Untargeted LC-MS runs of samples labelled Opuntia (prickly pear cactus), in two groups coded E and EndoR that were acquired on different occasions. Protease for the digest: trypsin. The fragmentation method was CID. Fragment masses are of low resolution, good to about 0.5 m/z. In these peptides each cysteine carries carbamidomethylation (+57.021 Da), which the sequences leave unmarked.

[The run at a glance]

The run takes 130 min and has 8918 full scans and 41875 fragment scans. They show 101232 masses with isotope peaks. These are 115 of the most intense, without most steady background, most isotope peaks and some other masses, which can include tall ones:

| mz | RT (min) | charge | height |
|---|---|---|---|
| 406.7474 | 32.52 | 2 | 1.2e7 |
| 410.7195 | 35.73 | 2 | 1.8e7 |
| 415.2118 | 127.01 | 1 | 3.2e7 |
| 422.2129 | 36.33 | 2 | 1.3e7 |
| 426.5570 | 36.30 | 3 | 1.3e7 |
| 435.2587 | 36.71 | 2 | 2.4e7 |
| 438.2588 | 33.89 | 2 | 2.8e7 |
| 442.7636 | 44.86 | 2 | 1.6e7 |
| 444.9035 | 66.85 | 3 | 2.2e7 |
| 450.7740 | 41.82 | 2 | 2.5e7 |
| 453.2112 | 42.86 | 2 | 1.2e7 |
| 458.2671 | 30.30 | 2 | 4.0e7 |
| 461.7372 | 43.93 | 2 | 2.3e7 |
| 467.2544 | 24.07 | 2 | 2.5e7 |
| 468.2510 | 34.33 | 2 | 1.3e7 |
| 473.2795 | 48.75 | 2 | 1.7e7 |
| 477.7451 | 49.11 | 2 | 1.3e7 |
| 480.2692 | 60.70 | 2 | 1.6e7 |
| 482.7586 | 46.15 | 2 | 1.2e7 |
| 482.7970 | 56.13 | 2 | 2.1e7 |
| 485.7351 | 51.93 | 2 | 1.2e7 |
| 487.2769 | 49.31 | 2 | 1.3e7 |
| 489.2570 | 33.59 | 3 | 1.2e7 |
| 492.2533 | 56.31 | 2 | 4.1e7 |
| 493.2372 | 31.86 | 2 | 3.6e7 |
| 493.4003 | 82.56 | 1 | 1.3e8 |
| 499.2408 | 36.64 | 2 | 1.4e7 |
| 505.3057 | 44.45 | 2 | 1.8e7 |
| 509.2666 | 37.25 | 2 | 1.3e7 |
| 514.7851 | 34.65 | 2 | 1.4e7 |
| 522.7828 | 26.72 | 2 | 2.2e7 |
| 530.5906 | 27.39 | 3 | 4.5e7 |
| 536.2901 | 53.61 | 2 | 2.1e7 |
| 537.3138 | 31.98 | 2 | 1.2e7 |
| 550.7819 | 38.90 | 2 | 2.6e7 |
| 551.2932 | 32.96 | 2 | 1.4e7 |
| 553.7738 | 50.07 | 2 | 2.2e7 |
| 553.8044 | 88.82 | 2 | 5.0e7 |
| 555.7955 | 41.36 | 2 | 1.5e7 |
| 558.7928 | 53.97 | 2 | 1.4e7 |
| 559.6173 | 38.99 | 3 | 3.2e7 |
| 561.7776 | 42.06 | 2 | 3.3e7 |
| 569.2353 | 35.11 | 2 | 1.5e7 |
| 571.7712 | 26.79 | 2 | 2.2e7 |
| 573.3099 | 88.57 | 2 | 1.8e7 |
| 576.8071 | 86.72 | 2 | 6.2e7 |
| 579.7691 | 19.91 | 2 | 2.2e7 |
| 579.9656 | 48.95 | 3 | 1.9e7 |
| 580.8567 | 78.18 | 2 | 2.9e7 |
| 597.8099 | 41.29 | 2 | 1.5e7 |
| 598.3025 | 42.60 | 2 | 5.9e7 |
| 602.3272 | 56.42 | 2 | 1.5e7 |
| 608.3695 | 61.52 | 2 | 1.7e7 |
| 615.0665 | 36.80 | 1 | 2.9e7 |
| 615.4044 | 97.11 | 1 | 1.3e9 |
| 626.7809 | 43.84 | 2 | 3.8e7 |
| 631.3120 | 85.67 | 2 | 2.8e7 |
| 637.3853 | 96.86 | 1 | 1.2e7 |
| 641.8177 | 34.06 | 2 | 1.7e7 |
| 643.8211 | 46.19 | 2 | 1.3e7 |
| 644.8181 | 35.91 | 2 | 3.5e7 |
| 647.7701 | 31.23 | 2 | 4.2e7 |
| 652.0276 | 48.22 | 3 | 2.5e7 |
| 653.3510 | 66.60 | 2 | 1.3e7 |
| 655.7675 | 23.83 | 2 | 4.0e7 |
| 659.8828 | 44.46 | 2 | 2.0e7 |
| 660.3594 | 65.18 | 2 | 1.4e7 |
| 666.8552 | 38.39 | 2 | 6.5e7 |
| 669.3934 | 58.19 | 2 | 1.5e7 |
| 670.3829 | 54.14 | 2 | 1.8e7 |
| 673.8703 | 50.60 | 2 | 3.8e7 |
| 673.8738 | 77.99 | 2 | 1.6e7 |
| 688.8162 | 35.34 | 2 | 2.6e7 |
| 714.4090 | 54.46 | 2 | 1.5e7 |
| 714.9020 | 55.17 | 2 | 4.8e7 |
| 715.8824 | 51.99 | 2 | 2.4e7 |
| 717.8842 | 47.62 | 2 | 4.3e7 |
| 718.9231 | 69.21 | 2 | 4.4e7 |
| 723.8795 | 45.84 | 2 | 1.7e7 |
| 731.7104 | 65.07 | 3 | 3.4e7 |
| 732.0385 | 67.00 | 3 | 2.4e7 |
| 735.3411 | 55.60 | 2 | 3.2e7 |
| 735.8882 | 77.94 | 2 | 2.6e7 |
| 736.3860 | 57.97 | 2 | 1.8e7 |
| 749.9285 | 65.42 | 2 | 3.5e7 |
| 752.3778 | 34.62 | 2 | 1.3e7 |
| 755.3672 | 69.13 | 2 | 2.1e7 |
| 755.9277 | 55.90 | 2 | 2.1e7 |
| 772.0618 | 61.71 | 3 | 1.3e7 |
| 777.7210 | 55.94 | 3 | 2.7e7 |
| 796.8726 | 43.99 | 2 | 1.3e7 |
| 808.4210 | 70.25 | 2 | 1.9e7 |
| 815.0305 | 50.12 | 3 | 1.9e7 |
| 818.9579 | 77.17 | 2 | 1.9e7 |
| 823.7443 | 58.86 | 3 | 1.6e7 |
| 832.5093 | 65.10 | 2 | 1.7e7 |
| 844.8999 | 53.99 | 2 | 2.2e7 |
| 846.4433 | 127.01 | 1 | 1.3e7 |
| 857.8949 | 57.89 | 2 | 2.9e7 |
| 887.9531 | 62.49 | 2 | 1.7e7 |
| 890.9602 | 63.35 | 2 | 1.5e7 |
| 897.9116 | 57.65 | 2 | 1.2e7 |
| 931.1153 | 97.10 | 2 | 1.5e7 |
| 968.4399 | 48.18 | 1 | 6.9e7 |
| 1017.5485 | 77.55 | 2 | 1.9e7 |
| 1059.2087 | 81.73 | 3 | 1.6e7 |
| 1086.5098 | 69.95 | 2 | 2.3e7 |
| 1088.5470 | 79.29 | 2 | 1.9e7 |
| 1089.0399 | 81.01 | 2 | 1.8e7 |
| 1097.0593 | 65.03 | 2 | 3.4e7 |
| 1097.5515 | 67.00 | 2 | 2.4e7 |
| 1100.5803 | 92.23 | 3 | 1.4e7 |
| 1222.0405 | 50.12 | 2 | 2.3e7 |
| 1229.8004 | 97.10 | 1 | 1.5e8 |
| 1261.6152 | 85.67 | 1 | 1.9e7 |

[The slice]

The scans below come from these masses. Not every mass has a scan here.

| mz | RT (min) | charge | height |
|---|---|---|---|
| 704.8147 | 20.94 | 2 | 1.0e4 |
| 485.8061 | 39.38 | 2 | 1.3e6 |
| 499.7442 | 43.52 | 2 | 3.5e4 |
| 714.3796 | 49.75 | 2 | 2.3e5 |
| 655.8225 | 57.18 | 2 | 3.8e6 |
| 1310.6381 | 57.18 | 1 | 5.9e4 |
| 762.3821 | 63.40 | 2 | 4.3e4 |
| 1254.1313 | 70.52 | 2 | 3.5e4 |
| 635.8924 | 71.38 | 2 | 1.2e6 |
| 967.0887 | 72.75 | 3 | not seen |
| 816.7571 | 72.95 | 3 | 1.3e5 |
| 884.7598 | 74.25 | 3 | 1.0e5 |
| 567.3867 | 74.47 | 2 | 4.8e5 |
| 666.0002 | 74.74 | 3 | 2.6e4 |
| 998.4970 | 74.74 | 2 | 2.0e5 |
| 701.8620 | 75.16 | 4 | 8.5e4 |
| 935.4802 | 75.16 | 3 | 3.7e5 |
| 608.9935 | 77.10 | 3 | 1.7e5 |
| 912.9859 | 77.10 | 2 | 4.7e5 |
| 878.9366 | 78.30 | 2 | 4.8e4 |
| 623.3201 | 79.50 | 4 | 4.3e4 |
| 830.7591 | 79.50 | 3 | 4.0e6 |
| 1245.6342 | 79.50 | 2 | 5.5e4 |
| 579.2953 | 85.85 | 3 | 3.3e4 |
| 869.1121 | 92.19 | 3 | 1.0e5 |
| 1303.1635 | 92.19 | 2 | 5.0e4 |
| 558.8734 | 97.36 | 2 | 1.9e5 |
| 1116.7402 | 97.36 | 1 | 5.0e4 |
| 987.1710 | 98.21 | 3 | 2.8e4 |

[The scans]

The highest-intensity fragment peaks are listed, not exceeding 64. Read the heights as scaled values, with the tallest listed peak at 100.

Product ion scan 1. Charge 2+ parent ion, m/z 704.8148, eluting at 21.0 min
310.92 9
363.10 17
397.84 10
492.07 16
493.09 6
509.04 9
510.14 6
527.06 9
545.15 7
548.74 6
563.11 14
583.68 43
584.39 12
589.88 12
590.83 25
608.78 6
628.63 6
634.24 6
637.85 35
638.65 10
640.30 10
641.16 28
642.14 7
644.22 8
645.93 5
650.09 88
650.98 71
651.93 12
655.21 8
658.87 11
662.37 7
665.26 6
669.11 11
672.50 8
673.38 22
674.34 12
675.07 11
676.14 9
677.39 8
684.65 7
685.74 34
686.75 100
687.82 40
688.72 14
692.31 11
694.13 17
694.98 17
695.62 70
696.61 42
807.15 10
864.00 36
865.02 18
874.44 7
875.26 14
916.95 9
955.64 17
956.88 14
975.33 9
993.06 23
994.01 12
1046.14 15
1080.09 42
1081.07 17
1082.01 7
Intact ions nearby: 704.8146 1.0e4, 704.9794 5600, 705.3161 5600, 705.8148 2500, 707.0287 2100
What it could be:
* GATVSEGDEAETSR: 99%
Fragment matches:
310.92  b4-H2O
363.10  y3
397.84  b5-H2O
492.07  y4
493.09  y4 isotope
527.06  b6-H2O
563.11  y5
675.07  y6-NH3
692.31  y6
695.62  parent-H2O^2
807.15  y7
864.00  y8
865.02  y8 isotope
916.95  b10
993.06  y9
994.01  y9 isotope
1046.14  b11
1080.09  y10
1081.07  y10 isotope

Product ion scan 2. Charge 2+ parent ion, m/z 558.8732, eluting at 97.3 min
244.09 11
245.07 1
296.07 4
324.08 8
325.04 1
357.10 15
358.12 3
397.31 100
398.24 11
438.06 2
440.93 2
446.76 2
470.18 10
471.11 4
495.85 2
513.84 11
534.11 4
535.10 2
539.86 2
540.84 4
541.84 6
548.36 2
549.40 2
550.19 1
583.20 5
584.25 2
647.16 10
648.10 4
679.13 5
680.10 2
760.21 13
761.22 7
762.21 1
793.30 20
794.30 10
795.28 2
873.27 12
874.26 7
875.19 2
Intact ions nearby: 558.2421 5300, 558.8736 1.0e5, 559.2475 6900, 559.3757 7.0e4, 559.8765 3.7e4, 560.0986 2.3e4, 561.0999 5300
What it could be:
* [-17.0265]-QLVPLLLIPK: 99%
Fragment matches:
244.09  y2
296.07  a3
324.08  b3
357.10  y3
358.12  y3 isotope
397.31  y7^2
446.76  y8^2
470.18  y4
471.11  y4 isotope
534.11  b5
583.20  y5
584.25  y5 isotope
647.16  b6
648.10  b6 isotope
679.13  y6-NH3
680.10  y6-NH3 isotope
760.21  b7
761.22  b7 isotope
793.30  y7
794.30  y7 isotope
873.27  b8
874.26  b8 isotope

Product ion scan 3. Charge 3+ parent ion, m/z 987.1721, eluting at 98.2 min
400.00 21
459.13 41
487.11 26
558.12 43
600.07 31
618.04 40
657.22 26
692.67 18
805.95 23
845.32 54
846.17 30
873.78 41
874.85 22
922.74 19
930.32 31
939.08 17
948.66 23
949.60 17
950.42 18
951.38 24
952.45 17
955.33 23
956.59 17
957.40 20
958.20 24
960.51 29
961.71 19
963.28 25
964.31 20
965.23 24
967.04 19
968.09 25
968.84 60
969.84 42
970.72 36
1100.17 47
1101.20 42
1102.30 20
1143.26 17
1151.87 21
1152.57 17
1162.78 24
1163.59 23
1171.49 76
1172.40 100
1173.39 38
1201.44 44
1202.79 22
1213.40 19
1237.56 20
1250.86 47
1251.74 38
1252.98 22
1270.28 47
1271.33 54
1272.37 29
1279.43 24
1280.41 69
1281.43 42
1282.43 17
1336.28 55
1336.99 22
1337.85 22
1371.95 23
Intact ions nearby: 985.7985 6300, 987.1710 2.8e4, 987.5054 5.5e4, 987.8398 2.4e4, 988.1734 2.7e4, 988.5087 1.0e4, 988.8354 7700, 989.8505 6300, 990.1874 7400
What it could be:
* SGAAVSMPGMMDTVLNLGLNDEVVVGLAAK: 60%
Fragment matches:
459.13  y5
558.12  y6 or y11^2
657.22  y7
1143.26  b23-H2O^2
1201.44  b24^2
1250.86  b25^2
1336.28  b27^2
1371.95  b28^2

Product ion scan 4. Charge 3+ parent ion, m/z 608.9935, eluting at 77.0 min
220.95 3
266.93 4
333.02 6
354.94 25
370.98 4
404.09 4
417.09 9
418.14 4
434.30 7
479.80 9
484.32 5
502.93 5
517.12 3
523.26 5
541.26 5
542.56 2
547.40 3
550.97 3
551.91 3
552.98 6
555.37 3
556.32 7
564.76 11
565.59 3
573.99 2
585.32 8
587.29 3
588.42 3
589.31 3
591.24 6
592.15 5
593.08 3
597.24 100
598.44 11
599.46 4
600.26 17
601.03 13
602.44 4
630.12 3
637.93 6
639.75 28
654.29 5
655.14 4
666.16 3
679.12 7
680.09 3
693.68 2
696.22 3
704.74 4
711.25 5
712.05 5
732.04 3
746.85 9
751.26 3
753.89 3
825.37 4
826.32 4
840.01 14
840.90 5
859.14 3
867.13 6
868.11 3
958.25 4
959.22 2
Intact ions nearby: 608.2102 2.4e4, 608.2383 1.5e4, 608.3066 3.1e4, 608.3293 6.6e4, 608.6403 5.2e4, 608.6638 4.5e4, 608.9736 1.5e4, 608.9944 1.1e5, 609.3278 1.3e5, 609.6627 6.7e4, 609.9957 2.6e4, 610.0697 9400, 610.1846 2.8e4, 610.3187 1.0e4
What it could be:
* FGLVGSGIGAVSTAGFAWK: 90%
Fragment matches:
333.02  y2
404.09  y3
417.09  b4
479.80  b11^2
564.76  b13-H2O^2
600.26  b14-H2O^2 or b7-H2O
679.12  y6
680.09  y6 isotope
704.74  y15^2
746.85  b17^2
840.01  b18^2
867.13  y8
868.11  y8 isotope
958.25  b11
959.22  b11 isotope

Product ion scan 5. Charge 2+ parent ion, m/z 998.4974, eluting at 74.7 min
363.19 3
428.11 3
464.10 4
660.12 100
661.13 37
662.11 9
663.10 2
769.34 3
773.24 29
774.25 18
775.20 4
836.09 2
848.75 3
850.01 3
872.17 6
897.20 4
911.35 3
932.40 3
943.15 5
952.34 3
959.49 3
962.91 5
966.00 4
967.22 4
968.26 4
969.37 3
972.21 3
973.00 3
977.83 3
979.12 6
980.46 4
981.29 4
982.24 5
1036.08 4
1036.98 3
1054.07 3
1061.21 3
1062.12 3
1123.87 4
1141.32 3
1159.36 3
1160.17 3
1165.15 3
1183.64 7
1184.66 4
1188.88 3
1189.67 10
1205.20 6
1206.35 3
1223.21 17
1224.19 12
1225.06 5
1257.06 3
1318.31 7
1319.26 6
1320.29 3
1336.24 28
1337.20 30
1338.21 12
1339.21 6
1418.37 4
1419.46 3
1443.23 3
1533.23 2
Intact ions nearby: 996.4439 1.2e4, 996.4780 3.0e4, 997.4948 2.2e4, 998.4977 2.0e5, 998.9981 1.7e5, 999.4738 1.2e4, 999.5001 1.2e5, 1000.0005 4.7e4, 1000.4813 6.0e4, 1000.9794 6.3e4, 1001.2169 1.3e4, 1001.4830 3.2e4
What it could be:
* IWMFSGDTDAVIPVTSTR: 99%
Fragment matches:
464.10  y4
660.12  y6
661.13  y6 isotope
773.24  y7
774.25  y7 isotope
848.75  y16^2
872.17  y8
943.15  y9
1141.32  y11-H2O
1159.36  y11
1205.20  b11-H2O
1206.35  b11-H2O isotope
1223.21  b11
1224.19  b11 isotope
1318.31  b12-H2O
1319.26  b12-H2O isotope
1336.24  b12
1418.37  y14
1419.46  y14 isotope

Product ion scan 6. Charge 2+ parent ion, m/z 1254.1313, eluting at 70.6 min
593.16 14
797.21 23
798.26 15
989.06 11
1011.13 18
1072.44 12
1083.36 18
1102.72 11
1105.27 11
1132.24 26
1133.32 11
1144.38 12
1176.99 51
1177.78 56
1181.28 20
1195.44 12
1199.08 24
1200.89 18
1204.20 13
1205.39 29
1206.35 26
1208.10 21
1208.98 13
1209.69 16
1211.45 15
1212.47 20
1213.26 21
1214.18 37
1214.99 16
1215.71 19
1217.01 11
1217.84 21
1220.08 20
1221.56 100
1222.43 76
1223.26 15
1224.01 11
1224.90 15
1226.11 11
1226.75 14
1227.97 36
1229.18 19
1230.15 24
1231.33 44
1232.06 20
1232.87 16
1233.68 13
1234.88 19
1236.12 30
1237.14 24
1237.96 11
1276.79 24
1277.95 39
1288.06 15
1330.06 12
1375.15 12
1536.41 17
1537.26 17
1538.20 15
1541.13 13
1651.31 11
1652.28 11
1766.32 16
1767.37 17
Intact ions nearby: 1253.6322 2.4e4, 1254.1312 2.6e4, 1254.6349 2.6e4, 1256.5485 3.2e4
What it could be:
* VIEGDLLDDYQSM[+15.9949]TIGFHVIPK with an M+1 precursor: 50%
Fragment matches:
593.16  y5
1083.36  y19^2
1132.24  b20^2
1204.20  y21^2

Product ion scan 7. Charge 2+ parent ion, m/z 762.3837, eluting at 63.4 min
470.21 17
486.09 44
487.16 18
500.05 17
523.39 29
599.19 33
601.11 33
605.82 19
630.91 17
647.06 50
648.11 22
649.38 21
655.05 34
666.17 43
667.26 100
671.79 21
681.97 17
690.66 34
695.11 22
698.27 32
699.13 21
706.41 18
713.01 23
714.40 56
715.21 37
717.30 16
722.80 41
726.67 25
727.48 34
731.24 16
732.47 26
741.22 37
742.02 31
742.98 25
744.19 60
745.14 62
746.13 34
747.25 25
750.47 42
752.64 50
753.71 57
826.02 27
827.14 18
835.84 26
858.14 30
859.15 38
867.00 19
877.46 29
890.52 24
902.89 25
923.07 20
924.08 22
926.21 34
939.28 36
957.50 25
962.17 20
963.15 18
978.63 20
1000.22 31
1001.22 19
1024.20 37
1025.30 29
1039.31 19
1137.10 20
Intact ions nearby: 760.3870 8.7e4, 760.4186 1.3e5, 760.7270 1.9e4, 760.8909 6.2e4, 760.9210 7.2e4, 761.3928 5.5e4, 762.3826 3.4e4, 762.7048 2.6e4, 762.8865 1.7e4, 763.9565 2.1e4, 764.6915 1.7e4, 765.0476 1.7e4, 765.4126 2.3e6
What it could be:
* GSLEITYLDEDLR: 90%
Fragment matches:
500.05  b5
601.11  b6
647.06  y5
648.11  y5 isotope
877.46  b8
1024.20  y8
1025.30  y8 isotope

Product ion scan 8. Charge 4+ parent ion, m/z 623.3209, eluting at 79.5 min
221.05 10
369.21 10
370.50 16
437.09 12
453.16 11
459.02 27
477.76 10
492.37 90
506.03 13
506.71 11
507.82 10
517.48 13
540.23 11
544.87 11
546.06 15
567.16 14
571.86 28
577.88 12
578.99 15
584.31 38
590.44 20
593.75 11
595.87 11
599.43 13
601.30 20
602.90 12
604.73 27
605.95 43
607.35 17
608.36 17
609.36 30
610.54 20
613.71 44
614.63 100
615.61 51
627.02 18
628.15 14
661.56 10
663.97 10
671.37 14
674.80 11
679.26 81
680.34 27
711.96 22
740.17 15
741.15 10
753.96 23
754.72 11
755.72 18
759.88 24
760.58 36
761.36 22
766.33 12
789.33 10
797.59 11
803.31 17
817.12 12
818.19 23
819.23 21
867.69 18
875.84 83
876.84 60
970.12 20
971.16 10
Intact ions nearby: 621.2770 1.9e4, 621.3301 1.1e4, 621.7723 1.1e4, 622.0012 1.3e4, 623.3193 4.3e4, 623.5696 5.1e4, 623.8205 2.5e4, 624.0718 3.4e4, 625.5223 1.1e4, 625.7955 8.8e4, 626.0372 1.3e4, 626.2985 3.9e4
What it could be:
* VIEGDLLDDYQSMTIGFHVIPK: 99%
Fragment matches:
584.31  y15^3
609.36  b6-H2O
674.80  b12^2
679.26  y12^2
797.59  y7
875.84  y15^2 or b16^2

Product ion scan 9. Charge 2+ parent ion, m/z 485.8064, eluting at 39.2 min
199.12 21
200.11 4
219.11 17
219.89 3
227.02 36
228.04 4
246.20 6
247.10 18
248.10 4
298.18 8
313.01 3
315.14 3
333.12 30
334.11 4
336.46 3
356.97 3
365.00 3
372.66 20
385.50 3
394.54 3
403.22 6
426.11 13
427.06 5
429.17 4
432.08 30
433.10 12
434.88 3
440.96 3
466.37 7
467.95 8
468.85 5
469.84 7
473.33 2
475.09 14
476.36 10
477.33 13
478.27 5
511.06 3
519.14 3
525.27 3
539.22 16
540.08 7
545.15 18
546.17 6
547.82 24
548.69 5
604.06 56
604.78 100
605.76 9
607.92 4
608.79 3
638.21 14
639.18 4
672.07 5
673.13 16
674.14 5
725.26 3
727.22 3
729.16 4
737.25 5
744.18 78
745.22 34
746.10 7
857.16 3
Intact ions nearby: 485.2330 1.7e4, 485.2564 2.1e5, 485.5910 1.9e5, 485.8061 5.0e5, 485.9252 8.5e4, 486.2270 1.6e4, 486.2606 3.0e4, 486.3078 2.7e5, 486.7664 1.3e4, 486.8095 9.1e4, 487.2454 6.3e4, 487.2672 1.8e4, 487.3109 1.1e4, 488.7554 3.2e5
What it could be:
* ILAQIVSAR: 99%
Fragment matches:
199.12  a2
227.02  b2
298.18  b3
333.12  y3
372.66  y7^2
426.11  b4
427.06  b4 isotope
432.08  y4
539.22  b5
540.08  b5 isotope
545.15  y5
546.17  y5 isotope
638.21  b6
639.18  b6 isotope
673.13  y6
674.14  y6 isotope
725.26  b7
727.22  y7-NH3
744.18  y7
745.22  y7 isotope

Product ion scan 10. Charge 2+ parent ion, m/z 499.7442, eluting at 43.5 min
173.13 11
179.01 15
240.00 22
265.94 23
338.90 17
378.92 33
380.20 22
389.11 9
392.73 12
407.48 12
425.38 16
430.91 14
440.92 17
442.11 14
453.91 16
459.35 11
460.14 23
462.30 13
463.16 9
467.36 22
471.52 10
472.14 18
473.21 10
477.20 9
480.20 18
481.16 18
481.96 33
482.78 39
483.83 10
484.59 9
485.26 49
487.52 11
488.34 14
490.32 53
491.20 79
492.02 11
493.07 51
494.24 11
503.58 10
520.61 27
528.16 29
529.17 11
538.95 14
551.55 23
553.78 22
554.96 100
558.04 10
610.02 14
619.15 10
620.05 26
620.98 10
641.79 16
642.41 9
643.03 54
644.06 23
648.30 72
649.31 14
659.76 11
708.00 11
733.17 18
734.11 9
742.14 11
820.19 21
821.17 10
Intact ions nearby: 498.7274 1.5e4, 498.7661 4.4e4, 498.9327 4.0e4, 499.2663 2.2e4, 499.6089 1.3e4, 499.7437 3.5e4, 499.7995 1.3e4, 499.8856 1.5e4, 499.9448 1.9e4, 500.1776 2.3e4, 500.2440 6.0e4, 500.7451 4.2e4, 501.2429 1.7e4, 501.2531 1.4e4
What it could be:
* KFLACLSC: 98%
Fragment matches:
265.94  y2
378.92  y3
389.11  b3
460.14  b4
490.32  parent-H2O^2
538.95  y4
610.02  y5
620.05  b5
620.98  b5 isotope
733.17  b6
734.11  b6 isotope
820.19  b7
821.17  b7 isotope

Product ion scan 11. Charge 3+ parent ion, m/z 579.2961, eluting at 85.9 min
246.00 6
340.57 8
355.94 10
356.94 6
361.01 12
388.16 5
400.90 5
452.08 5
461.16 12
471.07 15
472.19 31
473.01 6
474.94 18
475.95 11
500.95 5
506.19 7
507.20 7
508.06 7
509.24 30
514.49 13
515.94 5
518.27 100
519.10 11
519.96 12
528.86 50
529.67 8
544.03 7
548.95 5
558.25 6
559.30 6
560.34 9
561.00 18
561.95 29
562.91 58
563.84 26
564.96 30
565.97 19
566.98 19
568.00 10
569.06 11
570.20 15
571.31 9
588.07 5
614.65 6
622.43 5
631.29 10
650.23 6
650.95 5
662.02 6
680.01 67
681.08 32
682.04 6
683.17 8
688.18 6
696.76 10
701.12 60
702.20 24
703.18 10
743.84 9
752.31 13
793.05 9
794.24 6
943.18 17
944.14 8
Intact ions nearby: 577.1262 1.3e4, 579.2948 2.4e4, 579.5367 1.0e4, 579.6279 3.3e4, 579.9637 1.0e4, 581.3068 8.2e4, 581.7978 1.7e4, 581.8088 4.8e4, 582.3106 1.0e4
What it could be:
* TMLELLNQLDGFDAR: 99%
Fragment matches:
246.00  y2
340.57  y6^2
361.01  y3
461.16  y8^2
472.19  b8^2
474.94  b4
518.27  y9^2
528.86  b9^2
564.96  y5
588.07  b5
614.65  b11^2
631.29  y11^2
662.02  y6-H2O
680.01  y6
681.08  y6 isotope
683.17  b6-H2O
688.18  b12^2
701.12  b6
702.20  b6 isotope
752.31  y13^2
793.05  y7
794.24  y7 isotope
943.18  b8
944.14  b8 isotope

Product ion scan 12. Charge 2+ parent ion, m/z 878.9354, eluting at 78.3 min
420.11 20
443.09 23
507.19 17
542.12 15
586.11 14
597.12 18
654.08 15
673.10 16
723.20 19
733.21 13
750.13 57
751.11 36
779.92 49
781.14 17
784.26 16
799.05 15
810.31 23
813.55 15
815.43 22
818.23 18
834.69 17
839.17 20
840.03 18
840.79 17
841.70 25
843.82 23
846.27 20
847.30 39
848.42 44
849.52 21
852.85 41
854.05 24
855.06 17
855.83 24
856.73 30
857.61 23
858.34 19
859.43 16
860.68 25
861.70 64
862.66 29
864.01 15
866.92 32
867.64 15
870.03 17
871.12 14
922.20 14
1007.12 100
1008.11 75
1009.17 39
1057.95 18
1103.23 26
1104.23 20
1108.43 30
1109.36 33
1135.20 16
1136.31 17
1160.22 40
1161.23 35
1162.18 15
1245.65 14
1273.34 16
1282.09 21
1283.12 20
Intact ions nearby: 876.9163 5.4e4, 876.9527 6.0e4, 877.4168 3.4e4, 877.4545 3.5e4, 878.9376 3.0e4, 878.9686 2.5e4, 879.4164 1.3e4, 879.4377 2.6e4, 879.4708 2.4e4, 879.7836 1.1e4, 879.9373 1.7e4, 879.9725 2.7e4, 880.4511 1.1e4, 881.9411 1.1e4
What it could be:
* VVLYFQPCGWFGAGR: 99%
Fragment matches:
507.19  y5
723.20  y12^2
733.21  b6-NH3
750.13  y7 or b6
779.92  y13^2
847.30  b7
870.03  parent-H2O^2
1007.12  y9
1008.11  y9 isotope
1135.20  y10

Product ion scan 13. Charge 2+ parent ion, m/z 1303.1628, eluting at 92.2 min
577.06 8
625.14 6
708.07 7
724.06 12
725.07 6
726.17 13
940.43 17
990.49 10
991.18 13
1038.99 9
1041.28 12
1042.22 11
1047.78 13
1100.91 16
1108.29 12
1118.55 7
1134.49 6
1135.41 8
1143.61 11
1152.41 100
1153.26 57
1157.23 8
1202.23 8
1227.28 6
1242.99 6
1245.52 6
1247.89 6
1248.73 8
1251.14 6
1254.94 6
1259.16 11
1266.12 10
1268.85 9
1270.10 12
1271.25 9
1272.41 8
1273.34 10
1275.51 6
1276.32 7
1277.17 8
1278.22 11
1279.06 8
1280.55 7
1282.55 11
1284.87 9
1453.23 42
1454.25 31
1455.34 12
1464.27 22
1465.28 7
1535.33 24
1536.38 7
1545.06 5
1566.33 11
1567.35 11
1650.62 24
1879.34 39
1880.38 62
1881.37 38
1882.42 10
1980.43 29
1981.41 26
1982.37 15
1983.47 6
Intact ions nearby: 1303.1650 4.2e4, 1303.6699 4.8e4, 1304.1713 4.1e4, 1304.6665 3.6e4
What it could be:
* SDVPIITPSELPEADGFIFGFPTR: 90%
Fragment matches:
577.06  y5
625.14  b6
708.07  b7-H2O
724.06  y6
725.07  y6 isotope
726.17  b7
940.43  y17^2
991.18  y18^2
1041.28  y9
1047.78  y19^2
1134.49  b11-H2O
1135.41  b11-NH3
1143.61  y21-H2O^2
1152.41  b11
1153.26  b11 isotope
1202.23  y22^2
1227.28  y11
1453.23  y13
1454.25  y13 isotope
1566.33  y14
1567.35  y14 isotope

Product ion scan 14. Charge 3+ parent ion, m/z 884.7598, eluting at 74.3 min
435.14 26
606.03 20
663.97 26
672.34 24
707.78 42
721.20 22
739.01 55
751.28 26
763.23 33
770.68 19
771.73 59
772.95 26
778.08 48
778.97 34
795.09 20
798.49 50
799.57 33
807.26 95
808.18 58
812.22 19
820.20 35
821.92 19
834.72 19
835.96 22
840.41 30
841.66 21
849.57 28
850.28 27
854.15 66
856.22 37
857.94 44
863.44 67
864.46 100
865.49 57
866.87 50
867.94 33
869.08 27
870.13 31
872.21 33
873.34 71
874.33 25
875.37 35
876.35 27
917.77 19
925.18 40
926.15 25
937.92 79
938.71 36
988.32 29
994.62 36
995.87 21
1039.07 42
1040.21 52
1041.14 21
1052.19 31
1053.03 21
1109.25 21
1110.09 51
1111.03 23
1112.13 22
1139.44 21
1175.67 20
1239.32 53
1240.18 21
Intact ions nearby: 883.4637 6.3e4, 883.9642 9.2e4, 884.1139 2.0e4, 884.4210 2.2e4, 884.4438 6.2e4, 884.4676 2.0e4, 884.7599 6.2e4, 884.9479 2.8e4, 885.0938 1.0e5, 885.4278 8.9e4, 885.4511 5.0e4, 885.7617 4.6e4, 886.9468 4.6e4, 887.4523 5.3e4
What it could be:
* LAATHALYNALGFAQANFNNDMER: 99%
Fragment matches:
435.14  y3
663.97  y5
672.34  b13^2
707.78  b14^2
771.73  b15^2
778.08  y6
807.26  b16^2
849.57  y15^2
864.46  b17^2
925.18  y7
926.15  y7 isotope
937.92  b18^2
988.32  y17^2
994.62  b19^2
1039.07  y8
1052.19  b20^2
1109.25  b21^2
1110.09  y9
1111.03  y9 isotope
1139.44  b11
1239.32  b23^2

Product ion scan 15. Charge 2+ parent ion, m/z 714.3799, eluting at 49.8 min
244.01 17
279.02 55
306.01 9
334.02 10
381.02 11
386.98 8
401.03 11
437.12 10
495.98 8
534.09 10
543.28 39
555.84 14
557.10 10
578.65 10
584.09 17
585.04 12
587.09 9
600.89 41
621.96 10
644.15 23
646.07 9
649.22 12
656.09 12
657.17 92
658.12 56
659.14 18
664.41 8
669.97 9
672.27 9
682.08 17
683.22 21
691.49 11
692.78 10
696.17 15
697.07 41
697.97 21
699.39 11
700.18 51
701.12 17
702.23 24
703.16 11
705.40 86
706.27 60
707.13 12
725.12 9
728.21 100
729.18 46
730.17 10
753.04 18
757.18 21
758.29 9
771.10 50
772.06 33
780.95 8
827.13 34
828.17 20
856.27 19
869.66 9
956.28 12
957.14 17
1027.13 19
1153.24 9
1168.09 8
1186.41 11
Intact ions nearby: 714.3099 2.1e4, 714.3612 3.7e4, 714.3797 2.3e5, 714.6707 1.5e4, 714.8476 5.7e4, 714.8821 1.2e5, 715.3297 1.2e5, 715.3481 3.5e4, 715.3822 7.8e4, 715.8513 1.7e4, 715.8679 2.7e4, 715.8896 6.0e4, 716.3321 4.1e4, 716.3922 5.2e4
What it could be:
* LATDAEVAPWVQK: 99%
Fragment matches:
401.03  b4
600.89  b6
657.17  y5
682.08  b7-H2O
700.18  b7
701.12  b7 isotope
705.40  parent-H2O^2
728.21  y6
729.18  y6 isotope
753.04  b8-H2O
771.10  b8
827.13  y7
828.17  y7 isotope
956.28  y8
1027.13  y9
1153.24  b11

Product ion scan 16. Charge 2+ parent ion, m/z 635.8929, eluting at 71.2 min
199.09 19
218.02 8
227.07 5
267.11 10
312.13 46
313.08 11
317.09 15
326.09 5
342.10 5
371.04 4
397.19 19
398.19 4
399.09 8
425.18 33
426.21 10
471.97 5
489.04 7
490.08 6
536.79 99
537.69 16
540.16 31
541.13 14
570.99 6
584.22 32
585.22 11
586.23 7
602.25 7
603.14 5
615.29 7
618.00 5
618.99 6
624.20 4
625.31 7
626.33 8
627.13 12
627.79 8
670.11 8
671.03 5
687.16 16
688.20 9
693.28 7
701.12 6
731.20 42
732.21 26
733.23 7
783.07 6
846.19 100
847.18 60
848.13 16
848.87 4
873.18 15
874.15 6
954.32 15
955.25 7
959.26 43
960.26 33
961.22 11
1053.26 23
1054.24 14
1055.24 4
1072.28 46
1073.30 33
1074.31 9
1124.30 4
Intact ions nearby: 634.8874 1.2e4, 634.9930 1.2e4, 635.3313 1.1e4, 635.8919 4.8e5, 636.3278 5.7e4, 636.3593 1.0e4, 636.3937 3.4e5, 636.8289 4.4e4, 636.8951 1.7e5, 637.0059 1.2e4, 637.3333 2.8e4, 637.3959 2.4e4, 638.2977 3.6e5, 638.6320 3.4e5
What it could be:
* VVLLDFPAVVAK: 99%
Fragment matches:
199.09  b2
218.02  y2
312.13  b3
317.09  y3
397.19  a4
399.09  y4-NH3
425.18  b4
426.21  b4 isotope
536.79  y10^2
540.16  b5
541.13  b5 isotope
584.22  y6
585.22  y6 isotope
687.16  b6
688.20  b6 isotope
731.20  y7
732.21  y7 isotope
846.19  y8
847.18  y8 isotope
954.32  b9
955.25  b9 isotope
959.26  y9
960.26  y9 isotope
1053.26  b10
1054.24  b10 isotope
1072.28  y10
1073.30  y10 isotope
1124.30  b11

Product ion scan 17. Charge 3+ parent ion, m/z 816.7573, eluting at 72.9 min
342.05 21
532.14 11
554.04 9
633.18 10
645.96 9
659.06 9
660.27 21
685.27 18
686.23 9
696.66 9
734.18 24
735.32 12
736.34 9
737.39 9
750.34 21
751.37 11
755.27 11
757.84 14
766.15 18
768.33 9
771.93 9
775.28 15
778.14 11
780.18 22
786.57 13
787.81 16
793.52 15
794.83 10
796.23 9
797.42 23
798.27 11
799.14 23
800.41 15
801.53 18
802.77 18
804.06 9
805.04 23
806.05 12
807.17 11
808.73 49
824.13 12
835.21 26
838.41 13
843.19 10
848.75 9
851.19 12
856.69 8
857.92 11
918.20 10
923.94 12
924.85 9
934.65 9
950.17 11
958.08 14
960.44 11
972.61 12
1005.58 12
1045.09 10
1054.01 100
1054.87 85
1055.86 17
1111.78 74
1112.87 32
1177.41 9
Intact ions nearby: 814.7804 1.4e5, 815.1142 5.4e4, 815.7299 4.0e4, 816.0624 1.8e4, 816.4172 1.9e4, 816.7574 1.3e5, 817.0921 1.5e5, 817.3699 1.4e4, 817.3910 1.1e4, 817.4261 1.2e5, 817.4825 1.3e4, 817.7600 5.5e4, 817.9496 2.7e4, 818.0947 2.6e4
What it could be:
* PEDPYAERPLFGGALTTTFPLR: 99%
Fragment matches:
342.05  b3
532.14  y4
633.18  y5
734.18  y6
735.32  y6 isotope
824.13  y15^2
835.21  y7
857.92  b16^2
923.94  y17^2
1005.58  y18^2
1054.01  y19^2
1111.78  y20^2

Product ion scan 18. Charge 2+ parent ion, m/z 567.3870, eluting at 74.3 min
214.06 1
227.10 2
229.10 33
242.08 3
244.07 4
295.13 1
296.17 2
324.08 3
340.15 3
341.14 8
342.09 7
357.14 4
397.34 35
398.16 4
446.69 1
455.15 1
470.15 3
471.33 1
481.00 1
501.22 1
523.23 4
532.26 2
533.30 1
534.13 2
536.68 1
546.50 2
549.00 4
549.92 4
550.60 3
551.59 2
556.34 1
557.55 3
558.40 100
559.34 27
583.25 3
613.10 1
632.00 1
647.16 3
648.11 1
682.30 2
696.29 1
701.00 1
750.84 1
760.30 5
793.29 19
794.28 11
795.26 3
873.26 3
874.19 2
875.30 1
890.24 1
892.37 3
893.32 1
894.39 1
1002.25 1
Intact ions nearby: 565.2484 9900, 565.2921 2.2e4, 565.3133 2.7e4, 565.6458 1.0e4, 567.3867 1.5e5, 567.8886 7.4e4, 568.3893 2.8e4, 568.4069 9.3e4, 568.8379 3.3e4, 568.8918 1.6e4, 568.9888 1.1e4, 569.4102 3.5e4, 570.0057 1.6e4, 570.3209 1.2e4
Relative to scan 2, this peptide measures about 17.03 Da heavier. Shared peaks include scan 2's y2, y3, y4, y5, y7 and y7^2. Shifted by that mass: that scan's b3 to 341.14.
What it could be:
* QLVPLLLIPK: 99%
Fragment matches:
242.08  b2
244.07  y2
324.08  b3-NH3
340.15  y3-NH3
341.14  b3
357.14  y3
397.34  y7^2
470.15  y4
471.33  y4 isotope
523.23  a5
558.40  parent-H2O^2
583.25  y5
760.30  b7-NH3
793.29  y7
794.28  y7 isotope

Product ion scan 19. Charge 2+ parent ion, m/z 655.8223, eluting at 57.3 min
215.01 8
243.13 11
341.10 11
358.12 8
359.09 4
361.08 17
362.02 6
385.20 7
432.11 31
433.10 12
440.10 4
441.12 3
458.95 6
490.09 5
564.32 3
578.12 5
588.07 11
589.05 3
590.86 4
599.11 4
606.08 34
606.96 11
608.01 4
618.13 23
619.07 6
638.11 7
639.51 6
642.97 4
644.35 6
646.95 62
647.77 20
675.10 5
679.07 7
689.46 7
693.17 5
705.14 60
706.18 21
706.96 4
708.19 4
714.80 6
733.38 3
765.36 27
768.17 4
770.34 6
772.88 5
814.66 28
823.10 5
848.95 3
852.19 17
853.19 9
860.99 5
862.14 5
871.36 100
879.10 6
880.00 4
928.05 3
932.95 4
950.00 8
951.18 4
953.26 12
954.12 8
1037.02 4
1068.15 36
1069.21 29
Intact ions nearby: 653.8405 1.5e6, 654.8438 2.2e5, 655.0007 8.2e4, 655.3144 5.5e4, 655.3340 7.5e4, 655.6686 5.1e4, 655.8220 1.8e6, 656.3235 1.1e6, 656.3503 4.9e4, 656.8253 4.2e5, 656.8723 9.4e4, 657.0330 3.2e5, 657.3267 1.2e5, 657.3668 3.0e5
What it could be:
* IEDTFSWASVR: 99%
Fragment matches:
215.01  a2
243.13  b2
358.12  b3
361.08  y3
362.02  y3 isotope
432.11  y4
433.10  y4 isotope
458.95  b4
578.12  a5
588.07  b5-H2O
589.05  b5-H2O isotope
599.11  y10^2
606.08  b5
606.96  b5 isotope
618.13  y5
619.07  y5 isotope
646.95  parent-H2O^2
675.10  b6-H2O
693.17  b6
705.14  y6
706.18  y6 isotope
852.19  y7
853.19  y7 isotope
879.10  b7
953.26  y8
954.12  y8 isotope
1068.15  y9
1069.21  y9 isotope

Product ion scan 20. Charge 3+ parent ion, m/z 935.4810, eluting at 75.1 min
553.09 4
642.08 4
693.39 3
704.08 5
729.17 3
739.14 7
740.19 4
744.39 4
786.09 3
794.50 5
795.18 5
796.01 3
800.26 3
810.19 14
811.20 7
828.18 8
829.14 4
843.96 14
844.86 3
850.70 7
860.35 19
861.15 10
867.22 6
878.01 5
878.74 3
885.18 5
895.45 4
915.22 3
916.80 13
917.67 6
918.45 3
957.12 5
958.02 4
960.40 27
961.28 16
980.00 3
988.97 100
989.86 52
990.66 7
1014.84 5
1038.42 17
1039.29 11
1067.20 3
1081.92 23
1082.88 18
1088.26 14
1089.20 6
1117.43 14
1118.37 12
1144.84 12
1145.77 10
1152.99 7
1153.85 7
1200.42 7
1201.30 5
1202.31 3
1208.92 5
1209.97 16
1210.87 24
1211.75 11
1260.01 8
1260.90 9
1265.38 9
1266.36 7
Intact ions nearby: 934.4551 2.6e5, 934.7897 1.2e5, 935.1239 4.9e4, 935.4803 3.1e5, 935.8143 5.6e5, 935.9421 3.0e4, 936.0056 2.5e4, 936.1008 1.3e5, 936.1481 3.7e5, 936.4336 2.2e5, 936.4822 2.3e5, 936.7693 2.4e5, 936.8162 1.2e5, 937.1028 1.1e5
What it could be:
* TALVDAASVGSLMTTTEAAVVEAPKDEK: 99%
Fragment matches:
744.39  y14^2
860.35  y16^2 or b18^2
916.80  y17^2
960.40  y18^2
988.97  y19^2
1038.42  y20^2
1081.92  y21^2
1117.43  y22^2
1210.87  y24^2
1260.01  y25^2
1265.38  b26^2

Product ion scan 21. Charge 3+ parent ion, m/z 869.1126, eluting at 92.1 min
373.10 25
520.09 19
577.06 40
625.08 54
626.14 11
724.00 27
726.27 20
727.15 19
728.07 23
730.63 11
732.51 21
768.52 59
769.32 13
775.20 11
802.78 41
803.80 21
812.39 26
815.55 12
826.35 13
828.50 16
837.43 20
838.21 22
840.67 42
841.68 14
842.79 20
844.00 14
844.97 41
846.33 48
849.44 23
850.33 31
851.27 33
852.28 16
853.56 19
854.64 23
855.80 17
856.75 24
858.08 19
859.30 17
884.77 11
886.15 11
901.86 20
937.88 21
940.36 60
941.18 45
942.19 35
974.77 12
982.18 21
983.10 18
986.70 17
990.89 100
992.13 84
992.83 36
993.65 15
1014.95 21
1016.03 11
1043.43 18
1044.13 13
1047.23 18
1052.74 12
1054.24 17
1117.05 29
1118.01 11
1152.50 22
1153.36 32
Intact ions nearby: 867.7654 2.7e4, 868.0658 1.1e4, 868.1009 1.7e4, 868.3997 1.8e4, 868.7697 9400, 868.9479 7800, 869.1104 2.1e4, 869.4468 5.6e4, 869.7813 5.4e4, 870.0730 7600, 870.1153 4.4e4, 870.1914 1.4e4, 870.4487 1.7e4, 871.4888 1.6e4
The same neutral mass as scan 13, at another charge and at about the same time. Shared peaks include scan 13's b7, y5, y6, y17^2 and y18^2.
What it could be:
* SDVPIITPSELPEADGFIFGFPTR: 90%
Fragment matches:
373.10  y3
520.09  y4
577.06  y5
625.08  b6 or b12^2
724.00  y6
726.27  b7
837.43  y7
884.77  b17^2
940.36  y17^2
990.89  y18^2
1014.95  b19^2
1043.43  b20^2
1047.23  y19^2
1117.05  b21^2
1152.50  b11 or y21^2

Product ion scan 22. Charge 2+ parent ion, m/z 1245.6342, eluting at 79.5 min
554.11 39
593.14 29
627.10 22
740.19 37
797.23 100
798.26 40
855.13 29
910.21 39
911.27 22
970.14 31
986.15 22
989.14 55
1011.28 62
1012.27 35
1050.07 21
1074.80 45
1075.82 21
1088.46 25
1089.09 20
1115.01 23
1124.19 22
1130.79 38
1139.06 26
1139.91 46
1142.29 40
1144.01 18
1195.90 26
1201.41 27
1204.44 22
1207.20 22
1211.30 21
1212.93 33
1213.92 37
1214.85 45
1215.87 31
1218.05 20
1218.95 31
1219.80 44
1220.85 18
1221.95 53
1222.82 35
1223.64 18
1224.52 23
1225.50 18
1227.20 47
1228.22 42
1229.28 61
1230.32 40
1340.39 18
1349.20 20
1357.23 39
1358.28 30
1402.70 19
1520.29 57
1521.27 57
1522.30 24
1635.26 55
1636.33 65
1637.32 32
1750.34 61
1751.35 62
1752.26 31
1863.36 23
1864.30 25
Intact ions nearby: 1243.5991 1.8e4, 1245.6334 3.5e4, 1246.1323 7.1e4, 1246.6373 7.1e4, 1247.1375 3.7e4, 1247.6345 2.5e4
What it could be:
* VIEGDLLDDYQSMTIGFHVIPK: 99%
Fragment matches:
593.14  y5
627.10  b6
740.19  y6 or b7
797.23  y7
798.26  y7 isotope
855.13  b8
910.21  y8
911.27  y8 isotope
970.14  b9
989.14  y17^2
1011.28  y9
1012.27  y9 isotope
1074.80  y19^2
1124.19  y10-H2O or b20^2
1142.29  y10
1195.90  y21^2
1211.30  y11-H2O
1229.28  y11
1230.32  y11 isotope
1340.39  y12-NH3
1520.29  y13
1521.27  y13 isotope

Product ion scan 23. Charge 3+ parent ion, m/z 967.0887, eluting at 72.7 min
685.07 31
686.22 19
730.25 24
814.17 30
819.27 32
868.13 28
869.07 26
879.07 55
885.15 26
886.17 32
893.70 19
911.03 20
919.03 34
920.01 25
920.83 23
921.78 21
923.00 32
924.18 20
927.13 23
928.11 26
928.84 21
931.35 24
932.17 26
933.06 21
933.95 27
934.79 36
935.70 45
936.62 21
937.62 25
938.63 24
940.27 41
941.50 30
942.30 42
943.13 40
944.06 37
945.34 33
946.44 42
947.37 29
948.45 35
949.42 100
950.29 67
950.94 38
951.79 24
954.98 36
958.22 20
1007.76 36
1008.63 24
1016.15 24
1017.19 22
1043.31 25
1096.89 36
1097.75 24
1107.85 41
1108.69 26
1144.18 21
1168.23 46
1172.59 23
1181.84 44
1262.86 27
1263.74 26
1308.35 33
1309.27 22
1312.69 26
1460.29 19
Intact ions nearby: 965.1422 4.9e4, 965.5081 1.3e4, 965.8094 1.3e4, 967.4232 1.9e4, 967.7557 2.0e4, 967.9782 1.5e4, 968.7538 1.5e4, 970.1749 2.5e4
What it could be:
* DCGM[+15.9949]NLPIAHVEESWQMAEFYNNK: 90%
Fragment matches:
814.17  y6
942.30  b16^2
1007.76  b17^2
1043.31  b18^2
1096.89  y18^2
1107.85  b19^2
1172.59  b20-H2O^2
1181.84  b20^2

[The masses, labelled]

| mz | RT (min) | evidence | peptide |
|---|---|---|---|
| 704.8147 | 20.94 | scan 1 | GATVSEGDEAETSR |
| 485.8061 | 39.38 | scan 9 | ILAQIVSAR |
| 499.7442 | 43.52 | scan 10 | KFLACLSC |
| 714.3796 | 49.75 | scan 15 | LATDAEVAPWVQK |
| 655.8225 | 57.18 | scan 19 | IEDTFSWASVR |
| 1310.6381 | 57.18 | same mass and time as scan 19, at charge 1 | IEDTFSWASVR |
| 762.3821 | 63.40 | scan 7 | GSLEITYLDEDLR |
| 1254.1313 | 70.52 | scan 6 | VIEGDLLDDYQSM[+15.9949]TIGFHVIPK with an M+1 precursor (uncertain) |
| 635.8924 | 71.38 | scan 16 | VVLLDFPAVVAK |
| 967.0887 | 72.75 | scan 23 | DCGM[+15.9949]NLPIAHVEESWQMAEFYNNK |
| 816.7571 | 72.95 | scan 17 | PEDPYAERPLFGGALTTTFPLR |
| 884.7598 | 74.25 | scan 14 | LAATHALYNALGFAQANFNNDMER |
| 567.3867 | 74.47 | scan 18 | QLVPLLLIPK |
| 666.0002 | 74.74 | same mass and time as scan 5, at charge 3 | IWMFSGDTDAVIPVTSTR |
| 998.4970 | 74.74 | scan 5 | IWMFSGDTDAVIPVTSTR |
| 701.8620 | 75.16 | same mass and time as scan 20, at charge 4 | TALVDAASVGSLMTTTEAAVVEAPKDEK |
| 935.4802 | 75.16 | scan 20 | TALVDAASVGSLMTTTEAAVVEAPKDEK |
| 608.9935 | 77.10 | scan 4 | FGLVGSGIGAVSTAGFAWK |
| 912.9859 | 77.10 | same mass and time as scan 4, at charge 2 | FGLVGSGIGAVSTAGFAWK |
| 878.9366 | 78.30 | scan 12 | VVLYFQPCGWFGAGR |
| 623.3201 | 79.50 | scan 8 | VIEGDLLDDYQSMTIGFHVIPK |
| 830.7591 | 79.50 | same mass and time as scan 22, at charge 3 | VIEGDLLDDYQSMTIGFHVIPK |
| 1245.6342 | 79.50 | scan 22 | VIEGDLLDDYQSMTIGFHVIPK |
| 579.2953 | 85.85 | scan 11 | TMLELLNQLDGFDAR |
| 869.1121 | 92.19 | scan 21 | SDVPIITPSELPEADGFIFGFPTR |
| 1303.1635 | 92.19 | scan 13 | SDVPIITPSELPEADGFIFGFPTR |
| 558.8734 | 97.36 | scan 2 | [-17.0265]-QLVPLLLIPK |
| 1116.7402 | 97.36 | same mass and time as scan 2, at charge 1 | [-17.0265]-QLVPLLLIPK |
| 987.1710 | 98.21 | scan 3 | SGAAVSMPGMMDTVLNLGLNDEVVVGLAAK (uncertain) |